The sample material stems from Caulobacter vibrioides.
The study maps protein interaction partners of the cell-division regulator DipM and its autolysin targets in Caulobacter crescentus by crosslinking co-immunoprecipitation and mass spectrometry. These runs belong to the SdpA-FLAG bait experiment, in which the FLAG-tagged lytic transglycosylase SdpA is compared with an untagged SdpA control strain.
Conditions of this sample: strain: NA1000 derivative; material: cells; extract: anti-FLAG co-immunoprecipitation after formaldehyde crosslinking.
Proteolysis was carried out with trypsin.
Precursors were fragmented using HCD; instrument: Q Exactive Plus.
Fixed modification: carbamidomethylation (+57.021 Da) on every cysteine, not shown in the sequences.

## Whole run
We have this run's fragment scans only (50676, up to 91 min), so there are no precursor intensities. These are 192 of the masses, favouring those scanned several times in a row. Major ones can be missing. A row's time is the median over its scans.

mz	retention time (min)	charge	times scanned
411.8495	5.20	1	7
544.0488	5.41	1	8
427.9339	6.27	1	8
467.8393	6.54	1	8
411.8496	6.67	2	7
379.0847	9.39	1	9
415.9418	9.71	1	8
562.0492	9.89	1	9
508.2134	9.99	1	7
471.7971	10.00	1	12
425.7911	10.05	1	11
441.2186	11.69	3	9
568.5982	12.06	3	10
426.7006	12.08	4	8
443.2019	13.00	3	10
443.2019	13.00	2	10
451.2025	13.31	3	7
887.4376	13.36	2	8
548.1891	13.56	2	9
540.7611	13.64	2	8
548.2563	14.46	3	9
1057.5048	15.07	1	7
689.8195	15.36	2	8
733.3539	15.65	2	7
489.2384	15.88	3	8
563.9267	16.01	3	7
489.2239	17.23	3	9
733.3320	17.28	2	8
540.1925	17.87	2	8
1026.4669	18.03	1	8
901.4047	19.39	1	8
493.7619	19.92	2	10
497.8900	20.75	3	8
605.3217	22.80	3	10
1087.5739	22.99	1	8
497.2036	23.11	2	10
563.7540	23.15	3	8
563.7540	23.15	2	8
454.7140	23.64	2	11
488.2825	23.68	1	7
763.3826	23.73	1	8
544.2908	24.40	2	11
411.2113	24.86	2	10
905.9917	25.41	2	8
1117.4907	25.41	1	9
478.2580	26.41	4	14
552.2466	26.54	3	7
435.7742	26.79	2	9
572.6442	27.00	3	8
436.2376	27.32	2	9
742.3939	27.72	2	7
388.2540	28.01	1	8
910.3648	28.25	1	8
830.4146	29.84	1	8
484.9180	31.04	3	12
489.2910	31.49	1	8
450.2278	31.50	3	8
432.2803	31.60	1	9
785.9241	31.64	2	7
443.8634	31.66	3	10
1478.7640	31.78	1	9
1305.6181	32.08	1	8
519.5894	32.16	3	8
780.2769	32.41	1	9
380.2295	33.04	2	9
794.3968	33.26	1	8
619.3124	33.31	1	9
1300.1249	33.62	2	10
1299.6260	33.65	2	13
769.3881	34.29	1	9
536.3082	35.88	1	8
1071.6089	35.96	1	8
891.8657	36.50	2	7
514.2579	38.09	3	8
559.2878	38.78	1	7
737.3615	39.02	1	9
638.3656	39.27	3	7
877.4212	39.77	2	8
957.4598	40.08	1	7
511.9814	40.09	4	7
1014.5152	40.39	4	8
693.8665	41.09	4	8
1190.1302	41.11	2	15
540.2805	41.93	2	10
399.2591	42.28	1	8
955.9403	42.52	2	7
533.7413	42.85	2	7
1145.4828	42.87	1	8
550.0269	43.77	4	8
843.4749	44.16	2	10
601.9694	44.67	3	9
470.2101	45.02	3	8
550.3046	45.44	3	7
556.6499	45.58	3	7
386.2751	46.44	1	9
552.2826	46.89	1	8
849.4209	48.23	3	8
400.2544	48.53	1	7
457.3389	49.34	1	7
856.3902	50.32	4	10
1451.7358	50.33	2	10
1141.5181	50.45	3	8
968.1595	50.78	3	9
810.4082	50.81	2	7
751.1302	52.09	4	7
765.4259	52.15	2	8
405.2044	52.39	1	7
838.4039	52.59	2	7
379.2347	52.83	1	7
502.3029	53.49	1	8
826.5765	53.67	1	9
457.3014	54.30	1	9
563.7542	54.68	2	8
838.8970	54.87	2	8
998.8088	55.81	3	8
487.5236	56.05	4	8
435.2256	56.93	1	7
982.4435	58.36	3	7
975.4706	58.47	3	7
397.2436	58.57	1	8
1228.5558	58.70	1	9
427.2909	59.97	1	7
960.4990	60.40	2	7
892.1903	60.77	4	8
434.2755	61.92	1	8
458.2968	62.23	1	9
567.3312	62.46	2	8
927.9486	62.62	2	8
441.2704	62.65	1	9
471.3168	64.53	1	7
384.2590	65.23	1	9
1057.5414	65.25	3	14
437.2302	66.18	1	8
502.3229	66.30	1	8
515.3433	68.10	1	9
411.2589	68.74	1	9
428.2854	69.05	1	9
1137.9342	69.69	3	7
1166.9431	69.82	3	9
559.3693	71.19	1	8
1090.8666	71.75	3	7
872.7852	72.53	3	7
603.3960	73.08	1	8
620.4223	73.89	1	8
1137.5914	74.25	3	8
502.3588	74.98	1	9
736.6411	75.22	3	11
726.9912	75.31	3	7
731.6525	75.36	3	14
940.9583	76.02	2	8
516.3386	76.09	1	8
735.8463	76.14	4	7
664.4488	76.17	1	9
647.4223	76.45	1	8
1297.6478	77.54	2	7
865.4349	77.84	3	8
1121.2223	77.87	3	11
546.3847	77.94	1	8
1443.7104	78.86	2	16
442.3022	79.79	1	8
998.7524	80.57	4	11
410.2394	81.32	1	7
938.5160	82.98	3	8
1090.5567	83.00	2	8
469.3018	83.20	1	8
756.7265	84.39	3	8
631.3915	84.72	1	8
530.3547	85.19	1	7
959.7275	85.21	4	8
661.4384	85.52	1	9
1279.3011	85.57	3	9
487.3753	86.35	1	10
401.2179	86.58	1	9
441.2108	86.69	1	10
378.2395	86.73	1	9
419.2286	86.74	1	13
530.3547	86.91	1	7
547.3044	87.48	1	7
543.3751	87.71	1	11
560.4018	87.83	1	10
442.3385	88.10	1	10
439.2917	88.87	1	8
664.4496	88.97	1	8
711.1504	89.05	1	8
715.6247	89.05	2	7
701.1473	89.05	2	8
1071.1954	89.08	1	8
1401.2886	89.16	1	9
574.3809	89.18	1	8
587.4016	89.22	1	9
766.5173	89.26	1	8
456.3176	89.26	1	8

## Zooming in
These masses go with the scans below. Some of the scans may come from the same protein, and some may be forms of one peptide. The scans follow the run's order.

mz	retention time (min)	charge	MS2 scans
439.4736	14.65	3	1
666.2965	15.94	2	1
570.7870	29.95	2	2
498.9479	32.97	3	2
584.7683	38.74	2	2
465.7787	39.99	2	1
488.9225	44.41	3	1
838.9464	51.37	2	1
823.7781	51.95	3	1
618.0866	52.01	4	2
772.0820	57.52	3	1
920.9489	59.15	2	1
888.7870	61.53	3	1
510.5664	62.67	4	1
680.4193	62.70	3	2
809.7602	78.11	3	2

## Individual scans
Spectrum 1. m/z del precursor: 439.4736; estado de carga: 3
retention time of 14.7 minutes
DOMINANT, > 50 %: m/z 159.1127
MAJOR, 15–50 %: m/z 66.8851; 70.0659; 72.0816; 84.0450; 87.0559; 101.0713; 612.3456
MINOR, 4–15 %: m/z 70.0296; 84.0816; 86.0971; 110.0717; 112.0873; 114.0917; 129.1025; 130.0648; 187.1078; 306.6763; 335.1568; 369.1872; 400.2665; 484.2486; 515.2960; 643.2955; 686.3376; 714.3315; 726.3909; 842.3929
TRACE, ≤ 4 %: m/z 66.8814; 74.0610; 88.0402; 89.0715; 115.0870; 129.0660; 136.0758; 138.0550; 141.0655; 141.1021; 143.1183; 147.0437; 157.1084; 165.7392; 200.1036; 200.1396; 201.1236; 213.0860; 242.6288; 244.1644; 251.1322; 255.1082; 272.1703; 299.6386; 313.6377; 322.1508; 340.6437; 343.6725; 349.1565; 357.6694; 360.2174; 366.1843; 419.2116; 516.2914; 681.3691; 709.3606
Marked peaks: nothing assigned
Peptide candidates: unassigned

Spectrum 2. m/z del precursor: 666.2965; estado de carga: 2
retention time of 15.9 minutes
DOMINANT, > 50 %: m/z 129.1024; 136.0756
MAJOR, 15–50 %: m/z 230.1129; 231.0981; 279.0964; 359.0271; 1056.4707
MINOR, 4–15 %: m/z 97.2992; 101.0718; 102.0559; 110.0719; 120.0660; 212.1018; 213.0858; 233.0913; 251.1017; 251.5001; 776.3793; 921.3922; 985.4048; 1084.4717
Marked peaks: 120.07: y1 | 776.38: y7 | 279.10: b2 | 985.40: b8 | 1084.47: b9 | 102.06: y1-H2O | 230.11: y2-H2O | 231.10: y2-NH3 | 251.10: a2 | 1056.47: a9 | 101.07: Q immonium | 136.08: Y immonium
Peptide candidates:
1) YDYNDRGTVQT (secure, 99%)
Protein: Acylamino-acid-releasing enzyme (CCNA_03839, A0A0H3CEH6)

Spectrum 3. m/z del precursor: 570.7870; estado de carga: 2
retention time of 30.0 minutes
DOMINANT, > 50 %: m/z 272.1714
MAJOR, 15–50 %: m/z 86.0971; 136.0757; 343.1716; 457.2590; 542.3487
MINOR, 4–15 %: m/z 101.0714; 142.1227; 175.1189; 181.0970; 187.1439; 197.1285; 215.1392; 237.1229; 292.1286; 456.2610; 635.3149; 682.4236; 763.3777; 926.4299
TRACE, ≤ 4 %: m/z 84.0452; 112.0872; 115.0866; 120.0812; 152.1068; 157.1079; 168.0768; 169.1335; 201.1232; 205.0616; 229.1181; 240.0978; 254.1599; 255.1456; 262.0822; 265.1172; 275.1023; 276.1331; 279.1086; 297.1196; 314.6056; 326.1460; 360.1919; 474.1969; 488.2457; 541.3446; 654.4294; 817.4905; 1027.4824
Marked peaks: 175.12: y1 | 272.17: y2 | 488.25: y4 | 635.31: y5 | 763.38: y6 | 926.43: y7 | 1027.48: y8 | 215.14: b2 | 157.11: y1-H2O | 254.16: y2-H2O | 255.15: y2-NH3 | 197.13: b2-H2O | 360.19: b3-H2O | 187.14: a2 | 237.12: TY-CO internal | 265.12: TY internal | 276.13: QF internal | 292.13: YQ internal | 84.05: Q-NH3 immonium | 86.10: L/I immonium | 101.07: Q immonium | 112.09: R-NH3 immonium | 120.08: F immonium | 136.08: Y immonium
Peptide candidates:
1) LTYQFTDPR (secure, 99%)
Protein: Acylamino-acid-releasing enzyme (CCNA_03839, A0A0H3CEH6)

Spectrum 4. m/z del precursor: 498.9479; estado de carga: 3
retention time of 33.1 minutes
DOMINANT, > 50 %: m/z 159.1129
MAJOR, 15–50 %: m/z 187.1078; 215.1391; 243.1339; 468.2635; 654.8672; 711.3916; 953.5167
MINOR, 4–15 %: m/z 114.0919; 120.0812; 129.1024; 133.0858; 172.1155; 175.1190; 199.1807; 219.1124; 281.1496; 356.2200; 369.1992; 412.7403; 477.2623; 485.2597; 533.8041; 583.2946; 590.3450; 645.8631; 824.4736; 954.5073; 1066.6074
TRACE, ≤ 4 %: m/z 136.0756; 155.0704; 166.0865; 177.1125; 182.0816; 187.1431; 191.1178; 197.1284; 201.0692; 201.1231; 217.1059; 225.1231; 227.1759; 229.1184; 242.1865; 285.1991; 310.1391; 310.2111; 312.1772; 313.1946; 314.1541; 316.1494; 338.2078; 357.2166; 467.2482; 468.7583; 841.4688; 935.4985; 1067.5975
Marked peaks: 175.12: y1 | 312.18: y2 | 369.20: y3 | 468.26: y4 | 583.29: y5 | 711.39: y6 | 824.47: y7 | 412.74: y7(2+) | 953.52: y8 | 477.26: y8(2+) | 1066.61: y9 | 533.80: y9(2+) | 590.35: y10(2+) | 654.87: y11(2+) | 187.11: b2 | 316.15: b3 | 935.50: y8-H2O | 645.86: y11-H2O(2+) | 159.11: a2 | 199.18: LI-CO internal | 201.12: VE-CO internal | 215.14: EL-CO internal | 225.12: EL-H2O internal | 227.18: LI internal | 229.12: VE internal | 242.19: LK internal | 243.13: EL internal | 338.21: ELI-H2O internal | 356.22: ELI internal | 485.26: ELIE internal
Peptide candidates:
1) SVELIELKDVGHR (secure, 99%)
Protein: Acylamino-acid-releasing enzyme (CCNA_03839, A0A0H3CEH6)

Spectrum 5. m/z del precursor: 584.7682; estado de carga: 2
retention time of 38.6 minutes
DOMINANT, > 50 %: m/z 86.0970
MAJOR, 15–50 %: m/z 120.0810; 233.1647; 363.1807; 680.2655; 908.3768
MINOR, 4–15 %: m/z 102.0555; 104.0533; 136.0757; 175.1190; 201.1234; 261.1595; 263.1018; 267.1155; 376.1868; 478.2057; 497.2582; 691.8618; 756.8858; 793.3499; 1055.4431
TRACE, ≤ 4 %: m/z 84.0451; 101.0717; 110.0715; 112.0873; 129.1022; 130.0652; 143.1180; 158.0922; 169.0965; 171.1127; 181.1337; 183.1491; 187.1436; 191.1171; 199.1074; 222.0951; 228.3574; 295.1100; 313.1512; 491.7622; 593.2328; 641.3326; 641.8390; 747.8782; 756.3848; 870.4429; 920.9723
Marked peaks: 175.12: y1 | 363.18: y3 | 478.21: y4 | 593.23: y5 | 680.27: y6 | 793.35: y7 | 908.38: y8 | 1055.44: y9 | 261.16: b2 | 376.19: b3 | 158.09: y1-NH3 | 233.16: a2 | 201.12: IS internal | 263.10: FD internal | 86.10: L/I immonium | 104.05: M immonium | 112.09: R-NH3 immonium | 120.08: F immonium
Peptide candidates:
1) IFDISDDGMR (secure, 99%)
Protein: Acylamino-acid-releasing enzyme (CCNA_03839, A0A0H3CEH6)

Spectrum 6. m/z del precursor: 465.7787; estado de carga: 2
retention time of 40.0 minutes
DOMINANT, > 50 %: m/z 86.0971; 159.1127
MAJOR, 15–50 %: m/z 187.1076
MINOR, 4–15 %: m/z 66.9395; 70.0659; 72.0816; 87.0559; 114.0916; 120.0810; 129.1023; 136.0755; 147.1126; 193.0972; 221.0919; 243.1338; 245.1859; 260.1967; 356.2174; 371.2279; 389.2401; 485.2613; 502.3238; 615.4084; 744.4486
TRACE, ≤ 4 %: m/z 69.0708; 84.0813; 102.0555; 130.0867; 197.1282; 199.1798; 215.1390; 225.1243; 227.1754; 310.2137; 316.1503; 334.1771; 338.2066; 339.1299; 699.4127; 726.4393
Against scan 4, the neutral mass is about 564.28 Da lighter. The peaks in common include that scan's b2 and b3. Shifted by that mass: scan 4's y6 to 147.11 (y1 here), y7 to 260.20 (y2 here), y8 to 389.24 (y3 here), y9 to 502.32 (y4 here).
Marked peaks: 147.11: y1 | 260.20: y2 | 389.24: y3 | 502.32: y4 | 615.41: y5 | 744.45: y6 | 187.11: b2 | 316.15: b3 | 129.10: y1-H2O | 130.09: y1-NH3 | 371.23: y3-H2O | 726.44: y6-H2O | 159.11: a2 | 199.18: LI-CO internal | 215.14: EL-CO internal | 225.12: EL-H2O internal | 227.18: LI internal | 243.13: EL internal | 338.21: ELI-H2O internal | 356.22: ELI internal | 485.26: ELIE internal | 72.08: V immonium | 84.08: K-NH3 immonium | 86.10: L/I immonium | 102.06: E immonium
Peptide candidates:
1) SVELIELK (secure, 99%)
Protein: Acylamino-acid-releasing enzyme (CCNA_03839, A0A0H3CEH6)

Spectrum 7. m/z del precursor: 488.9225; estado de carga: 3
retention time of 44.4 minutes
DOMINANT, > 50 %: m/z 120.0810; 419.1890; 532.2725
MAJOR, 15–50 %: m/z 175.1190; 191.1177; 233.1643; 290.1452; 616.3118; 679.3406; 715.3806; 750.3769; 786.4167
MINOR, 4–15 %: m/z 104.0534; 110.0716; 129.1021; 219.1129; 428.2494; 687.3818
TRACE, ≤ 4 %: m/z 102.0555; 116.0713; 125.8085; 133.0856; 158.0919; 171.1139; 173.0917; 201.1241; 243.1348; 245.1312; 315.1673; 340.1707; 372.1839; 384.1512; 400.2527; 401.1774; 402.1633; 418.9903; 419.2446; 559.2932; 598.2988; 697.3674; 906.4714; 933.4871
Marked peaks: 175.12: y1 | 290.15: y2 | 419.19: y3 | 532.27: y4 | 679.34: y5 | 340.17: y5(2+) | 750.38: y6 | 906.47: y8 | 315.17: b3 | 428.25: b4 | 559.29: b5 | 616.31: b6 | 715.38: b7 | 786.42: b8 | 933.49: b9 | 158.09: y1-NH3 | 401.18: y3-H2O | 402.16: y3-NH3 | 598.30: b6-H2O | 697.37: b7-H2O | 400.25: a4 | 687.38: a7 | 171.11: VA internal | 191.12: AF-CO internal | 219.11: AF internal | 243.13: EL internal | 245.13: LM internal | 102.06: E immonium | 104.05: M immonium | 120.08: F immonium
Peptide candidates:
1) KGELMGVAFIEDR (secure, 99%)
Protein: Acylamino-acid-releasing enzyme (CCNA_03839, A0A0H3CEH6)

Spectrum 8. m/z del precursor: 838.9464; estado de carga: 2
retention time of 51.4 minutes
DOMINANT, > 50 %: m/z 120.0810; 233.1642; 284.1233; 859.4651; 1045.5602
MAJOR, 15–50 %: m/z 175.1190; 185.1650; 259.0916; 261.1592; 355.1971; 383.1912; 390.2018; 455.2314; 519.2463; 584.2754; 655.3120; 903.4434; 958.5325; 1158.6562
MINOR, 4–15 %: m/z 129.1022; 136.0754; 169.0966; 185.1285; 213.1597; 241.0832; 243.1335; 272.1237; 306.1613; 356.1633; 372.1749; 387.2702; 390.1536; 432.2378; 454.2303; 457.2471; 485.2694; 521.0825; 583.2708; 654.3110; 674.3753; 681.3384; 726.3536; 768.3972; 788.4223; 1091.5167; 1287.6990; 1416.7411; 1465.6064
Marked peaks: 175.12: y1 | 387.27: y3 | 674.38: y6 | 859.47: y8 | 958.53: y9 | 1045.56: y10 | 1158.66: y11 | 1287.70: y12 | 1416.74: y13 | 261.16: b2 | 390.20: b3 | 519.25: b4 | 233.16: a2 | 185.17: LV-CO internal | 213.16: LV internal | 241.08: EE-H2O internal | 243.13: LE internal | 259.09: EE internal | 372.17: LEE internal | 120.08: F immonium
Peptide candidates:
1) FLEELSVGQSAELVR (secure, 99%)
Protein: 3-hydroxybutyryl-CoA dehydratase (CCNA_00741, A0A0H3C6G7)

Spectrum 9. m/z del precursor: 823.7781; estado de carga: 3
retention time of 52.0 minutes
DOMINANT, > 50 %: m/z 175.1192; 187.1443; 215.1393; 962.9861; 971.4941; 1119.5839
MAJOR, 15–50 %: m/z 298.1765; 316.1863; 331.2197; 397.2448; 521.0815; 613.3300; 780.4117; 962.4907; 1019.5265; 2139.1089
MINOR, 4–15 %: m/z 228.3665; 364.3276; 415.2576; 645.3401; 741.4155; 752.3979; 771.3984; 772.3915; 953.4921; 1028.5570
Marked peaks: 175.12: y1 | 331.22: y2 | 780.41: y13(2+) | 971.49: y17(2+) | 752.40: y20(3+) | 215.14: b2 | 316.19: b3 | 415.26: b4 | 2139.11: b20 | 772.39: y6-H2O | 771.40: y13-H2O(2+) | 962.49: y17-H2O(2+) | 962.99: y17-NH3(2+) | 1019.53: y18-NH3(2+) | 1119.58: y20-NH3(2+) | 298.18: b3-H2O | 397.24: b4-H2O | 187.14: a2
Peptide candidates:
1) TLTVLPLGDRDIANVTWASDRR (probable, 90%)
Protein: Acylamino-acid-releasing enzyme (CCNA_03839, A0A0H3CEH6)

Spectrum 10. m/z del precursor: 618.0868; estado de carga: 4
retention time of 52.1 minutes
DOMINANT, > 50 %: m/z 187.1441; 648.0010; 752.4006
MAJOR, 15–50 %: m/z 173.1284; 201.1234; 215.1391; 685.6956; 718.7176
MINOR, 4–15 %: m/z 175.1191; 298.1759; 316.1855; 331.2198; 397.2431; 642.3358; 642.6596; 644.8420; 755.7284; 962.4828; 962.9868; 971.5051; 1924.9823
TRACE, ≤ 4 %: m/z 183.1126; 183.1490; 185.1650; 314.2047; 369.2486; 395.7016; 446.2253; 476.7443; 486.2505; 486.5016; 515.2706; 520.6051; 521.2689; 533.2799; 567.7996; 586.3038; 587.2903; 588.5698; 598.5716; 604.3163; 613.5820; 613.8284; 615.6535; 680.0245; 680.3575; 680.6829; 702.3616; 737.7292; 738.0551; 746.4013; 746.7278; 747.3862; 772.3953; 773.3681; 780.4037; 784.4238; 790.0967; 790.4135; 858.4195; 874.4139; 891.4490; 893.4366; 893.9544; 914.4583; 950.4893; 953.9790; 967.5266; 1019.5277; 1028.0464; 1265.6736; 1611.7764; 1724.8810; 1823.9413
Same neutral mass as scan 9, at another charge and at about the same time. Shared peaks include scan 9's b2, b3, y1, y2, y13(2+), y17(2+) and y20(3+).
Marked peaks: 175.12: y1 | 331.22: y2 | 533.28: y4 | 604.32: y5 | 395.70: y6(2+) | 891.45: y7 | 446.23: y7(2+) | 644.84: y11(2+) | 702.36: y12(2+) | 780.40: y13(2+) | 520.61: y13(3+) | 615.65: y16(3+) | 971.51: y17(2+) | 648.00: y17(3+) | 1028.05: y18(2+) | 685.70: y18(3+) | 718.72: y19(3+) | 752.40: y20(3+) | 790.10: y21(3+) | 215.14: b2 | 316.19: b3 | 515.27: y4-H2O | 586.30: y5-H2O | 587.29: y5-NH3 | 773.37: y6-NH3 | 874.41: y7-NH3 | 914.46: y16-NH3(2+) | 962.99: y17-NH3(2+) | 1019.53: y18-NH3(2+) | 298.18: b3-H2O | 397.24: b4-H2O | 187.14: a2 | 613.58: precursor-H2O(4+) | 613.83: precursor-NH3(4+) | 173.13: TV-CO internal | 183.11: TV-H2O internal | 201.12: TV internal | 314.20: LTV internal
Peptide candidates:
1) TLTVLPLGDRDIANVTWASDRR (secure, 99%)
Protein: Acylamino-acid-releasing enzyme (CCNA_03839, A0A0H3CEH6)

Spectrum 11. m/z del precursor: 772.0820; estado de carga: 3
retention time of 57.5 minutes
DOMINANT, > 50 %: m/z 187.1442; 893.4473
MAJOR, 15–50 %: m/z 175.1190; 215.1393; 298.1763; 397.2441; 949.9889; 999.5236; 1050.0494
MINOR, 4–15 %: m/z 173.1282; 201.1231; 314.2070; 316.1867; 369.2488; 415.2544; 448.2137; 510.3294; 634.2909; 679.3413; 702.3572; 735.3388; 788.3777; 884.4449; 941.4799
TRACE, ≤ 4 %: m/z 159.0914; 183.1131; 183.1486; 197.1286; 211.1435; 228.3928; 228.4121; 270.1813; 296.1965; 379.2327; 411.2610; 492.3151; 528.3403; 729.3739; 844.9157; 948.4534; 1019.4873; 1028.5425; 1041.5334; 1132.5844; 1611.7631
Marked peaks: 175.12: y1 | 448.21: y4 | 634.29: y5 | 735.34: y6 | 948.45: y8 | 1019.49: y9 | 1132.58: y10 | 702.36: y12(2+) | 788.38: y14(2+) | 844.92: y15(2+) | 893.45: y16(2+) | 949.99: y17(2+) | 999.52: y18(2+) | 1050.05: y19(2+) | 215.14: b2 | 316.19: b3 | 415.25: b4 | 528.34: b5 | 884.44: y16-H2O(2+) | 941.48: y17-NH3(2+) | 1041.53: y19-NH3(2+) | 197.13: b2-H2O | 298.18: b3-H2O | 397.24: b4-H2O | 510.33: b5-H2O | 187.14: a2 | 173.13: TV-CO internal | 183.11: TV-H2O internal | 183.15: LP-CO internal | 201.12: TV internal | 211.14: LP internal | 296.20: LTV-H2O internal | 314.21: LTV internal | 411.26: TVLP internal | 159.09: W immonium
Peptide candidates:
1) TLTVLPLGDRDIANVTWASDR isolated at M+1 (secure, 99%)
Protein: Acylamino-acid-releasing enzyme (CCNA_03839, A0A0H3CEH6)

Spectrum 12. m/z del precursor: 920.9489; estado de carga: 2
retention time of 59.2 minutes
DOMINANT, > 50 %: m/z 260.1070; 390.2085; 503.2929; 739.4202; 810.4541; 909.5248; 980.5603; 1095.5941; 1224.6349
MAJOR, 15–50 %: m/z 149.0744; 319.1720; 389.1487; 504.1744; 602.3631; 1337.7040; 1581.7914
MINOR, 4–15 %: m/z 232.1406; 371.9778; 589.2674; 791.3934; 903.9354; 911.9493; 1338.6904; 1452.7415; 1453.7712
Marked peaks: 232.14: y2 | 319.17: y3 | 390.21: y4 | 503.29: y5 | 602.36: y6 | 739.42: y7 | 810.45: y8 | 909.52: y9 | 980.56: y10 | 1095.59: y11 | 1224.63: y12 | 1337.70: y13 | 1452.74: y14 | 1581.79: y15 | 791.39: y15(2+) | 260.11: b2 | 389.15: b3 | 504.17: b4 | 911.95: precursor-H2O(2+)
Peptide candidates:
1) MQEDLEDAVAHVLASGR (secure, 99%)
Protein: Acylamino-acid-releasing enzyme (CCNA_03839, A0A0H3CEH6)

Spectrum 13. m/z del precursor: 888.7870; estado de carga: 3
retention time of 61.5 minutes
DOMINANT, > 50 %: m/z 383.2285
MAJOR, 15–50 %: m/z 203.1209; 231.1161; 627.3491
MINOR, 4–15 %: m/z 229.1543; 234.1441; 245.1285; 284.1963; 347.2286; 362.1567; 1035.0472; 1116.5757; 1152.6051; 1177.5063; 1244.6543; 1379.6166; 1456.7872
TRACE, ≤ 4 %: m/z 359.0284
Marked peaks: 234.14: y2 | 347.23: y3 | 1244.65: y11 | 1456.79: y13 | 1035.05: y20(2+) | 1116.58: y21(2+) | 231.12: b2 | 362.16: b3 | 203.12: a2 | 284.20: LAV internal
Peptide candidates:
1) MVMAYGAQGDLAVLDLDRSPVDLSK (probable, 90%)
Protein: Alpha2 macroglobulin domain-containing extracellular protein (CCNA_03686, A0A0H3CDR9)

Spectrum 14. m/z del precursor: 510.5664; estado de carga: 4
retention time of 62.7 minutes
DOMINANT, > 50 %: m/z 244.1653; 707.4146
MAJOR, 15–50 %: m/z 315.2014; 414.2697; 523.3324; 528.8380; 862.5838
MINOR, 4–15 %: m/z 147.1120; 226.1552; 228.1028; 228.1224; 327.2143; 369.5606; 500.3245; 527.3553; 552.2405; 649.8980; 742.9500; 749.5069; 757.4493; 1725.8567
Marked peaks: 147.11: y1 | 244.17: y2 | 315.20: y3 | 414.27: y4 | 527.36: y5 | 327.21: b3 | 523.33: b5 | 749.51: b7 | 862.58: b8 | 500.32: b9(2+) | 528.84: b10(2+) | 649.90: b12(2+) | 707.41: b13(2+) | 226.16: y2-H2O
Peptide candidates:
1) VRAPVLLIHGLEDVIVAPK (secure, 99%)
Protein: Acylamino-acid-releasing enzyme (CCNA_03839, A0A0H3CEH6)

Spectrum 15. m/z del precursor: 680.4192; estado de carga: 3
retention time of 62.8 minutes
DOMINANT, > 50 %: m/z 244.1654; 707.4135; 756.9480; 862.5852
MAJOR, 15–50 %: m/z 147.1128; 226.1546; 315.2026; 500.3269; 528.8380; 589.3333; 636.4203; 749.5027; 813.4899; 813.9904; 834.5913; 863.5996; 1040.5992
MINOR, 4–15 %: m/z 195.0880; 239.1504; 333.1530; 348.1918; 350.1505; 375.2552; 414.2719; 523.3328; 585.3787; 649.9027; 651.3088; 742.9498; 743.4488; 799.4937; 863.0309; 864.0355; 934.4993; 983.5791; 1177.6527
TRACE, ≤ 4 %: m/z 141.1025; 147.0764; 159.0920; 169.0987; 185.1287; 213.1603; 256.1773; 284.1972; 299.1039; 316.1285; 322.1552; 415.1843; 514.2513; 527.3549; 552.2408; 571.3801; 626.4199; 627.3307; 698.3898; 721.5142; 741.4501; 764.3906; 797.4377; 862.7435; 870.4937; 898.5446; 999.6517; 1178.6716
The same neutral mass as scan 14, at another charge and at about the same time. The peaks in common include scan 14's b10(2+), b12(2+), b13(2+), y1, y2, y3, y4 and y5.
Marked peaks: 147.11: y1 | 244.17: y2 | 315.20: y3 | 414.27: y4 | 527.35: y5 | 626.42: y6 | 741.45: y7 | 870.49: y8 | 983.58: y9 | 1040.60: y10 | 1177.65: y11 | 589.33: y11(2+) | 256.18: b2 | 523.33: b5 | 636.42: b6 | 749.50: b7 | 375.26: b7(2+) | 862.59: b8 | 999.65: b9 | 500.33: b9(2+) | 528.84: b10(2+) | 585.38: b11(2+) | 649.90: b12(2+) | 707.41: b13(2+) | 756.95: b14(2+) | 813.49: b15(2+) | 863.03: b16(2+) | 898.54: b17(2+) | 226.15: y2-H2O | 799.49: y15-H2O(2+) | 239.15: b2-NH3 | 834.59: a8 | 141.10: AP-CO internal | 169.10: AP internal | 195.09: HG internal | 213.16: VL internal | 284.20: IVA internal | 415.18: GLED internal | 813.99: b15(2+) iso1
Peptide candidates:
1) VRAPVLLIHGLEDVIVAPK (secure, 99%)
Protein: Acylamino-acid-releasing enzyme (CCNA_03839, A0A0H3CEH6)

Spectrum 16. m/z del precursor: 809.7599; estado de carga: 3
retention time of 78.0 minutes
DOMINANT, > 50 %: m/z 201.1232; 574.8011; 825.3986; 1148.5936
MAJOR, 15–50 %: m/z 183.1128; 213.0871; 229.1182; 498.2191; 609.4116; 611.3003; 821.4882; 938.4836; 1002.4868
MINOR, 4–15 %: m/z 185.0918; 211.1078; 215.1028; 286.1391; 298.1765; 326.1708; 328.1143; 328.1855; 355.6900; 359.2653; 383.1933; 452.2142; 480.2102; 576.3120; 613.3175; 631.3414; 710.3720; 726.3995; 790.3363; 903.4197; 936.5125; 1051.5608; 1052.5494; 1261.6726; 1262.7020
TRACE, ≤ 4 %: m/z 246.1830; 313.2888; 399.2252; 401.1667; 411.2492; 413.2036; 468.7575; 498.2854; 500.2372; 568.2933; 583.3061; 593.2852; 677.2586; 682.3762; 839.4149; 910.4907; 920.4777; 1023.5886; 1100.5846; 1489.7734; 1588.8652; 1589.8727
Marked peaks: 246.18: y2 | 359.27: y3 | 609.41: y5 | 821.49: y7 | 411.25: y7(2+) | 936.51: y8 | 468.76: y8(2+) | 1148.59: y10 | 574.80: y10(2+) | 1261.67: y11 | 631.34: y11(2+) | 1489.77: y13 | 1588.87: y14 | 229.12: b2 | 326.17: b3 | 611.30: b6 | 839.41: b8 | 938.48: b9 | 211.11: b2-H2O | 593.29: b6-H2O | 920.48: b9-H2O | 201.12: a2 | 298.18: a3 | 583.31: a6 | 910.49: a9 | 185.09: PD-CO internal | 213.09: PD internal | 215.10: VD internal | 286.14: DLG internal | 328.11: PDD internal | 328.19: DIV internal | 383.19: PDLG internal | 399.23: LGDI internal | 401.17: DLGD internal | 498.22: PDLGD internal | 576.31: PDHIL internal | 1589.87: y14 iso1
Peptide candidates:
1) EVPDLGDIVDLLPDDPDHILVK (favoured, 75%)
2) EVPDGLDIVDLLPDDPDHILVK (outside chance, 20%)
The order of two neighbouring residues is in doubt.
Protein: Acylamino-acid-releasing enzyme (CCNA_03839, A0A0H3CEH6), if the peptide is right

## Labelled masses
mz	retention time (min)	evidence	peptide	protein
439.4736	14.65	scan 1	no label	-
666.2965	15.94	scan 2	YDYNDRGTVQT	Acylamino-acid-releasing enzyme (A0A0H3CEH6)
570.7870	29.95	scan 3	LTYQFTDPR	Acylamino-acid-releasing enzyme (A0A0H3CEH6)
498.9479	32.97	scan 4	SVELIELKDVGHR	Acylamino-acid-releasing enzyme (A0A0H3CEH6)
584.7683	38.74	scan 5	IFDISDDGMR	Acylamino-acid-releasing enzyme (A0A0H3CEH6)
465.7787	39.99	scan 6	SVELIELK	Acylamino-acid-releasing enzyme (A0A0H3CEH6)
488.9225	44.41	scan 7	KGELMGVAFIEDR	Acylamino-acid-releasing enzyme (A0A0H3CEH6)
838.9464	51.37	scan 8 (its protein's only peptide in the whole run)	FLEELSVGQSAELVR	3-hydroxybutyryl-CoA dehydratase (A0A0H3C6G7) (rests on one peptide)
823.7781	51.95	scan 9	TLTVLPLGDRDIANVTWASDRR	Acylamino-acid-releasing enzyme (A0A0H3CEH6)
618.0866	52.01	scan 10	TLTVLPLGDRDIANVTWASDRR	Acylamino-acid-releasing enzyme (A0A0H3CEH6)
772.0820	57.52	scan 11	TLTVLPLGDRDIANVTWASDR isolated at M+1	Acylamino-acid-releasing enzyme (A0A0H3CEH6)
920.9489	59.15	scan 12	MQEDLEDAVAHVLASGR	Acylamino-acid-releasing enzyme (A0A0H3CEH6)
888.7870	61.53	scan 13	MVMAYGAQGDLAVLDLDRSPVDLSK	Alpha2 macroglobulin domain-containing extracellular protein (A0A0H3CDR9)
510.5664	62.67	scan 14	VRAPVLLIHGLEDVIVAPK	Acylamino-acid-releasing enzyme (A0A0H3CEH6)
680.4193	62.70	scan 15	VRAPVLLIHGLEDVIVAPK	Acylamino-acid-releasing enzyme (A0A0H3CEH6)
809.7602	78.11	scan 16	EVPDLGDIVDLLPDDPDHILVK (uncertain)	Acylamino-acid-releasing enzyme (A0A0H3CEH6), if the peptide is right

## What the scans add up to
- Scans 2, 3, 4, 5, 6, 7, 9, 10, 11, 12, 14 and 15: 10 peptides of Acylamino-acid-releasing enzyme (CCNA_03839, A0A0H3CEH6). These scans cover residues 81-102, 225-235, 318-339, 359-368, 495-511, 599-617 and 632-644 of its 667 residues. Scan 16 may belong here too.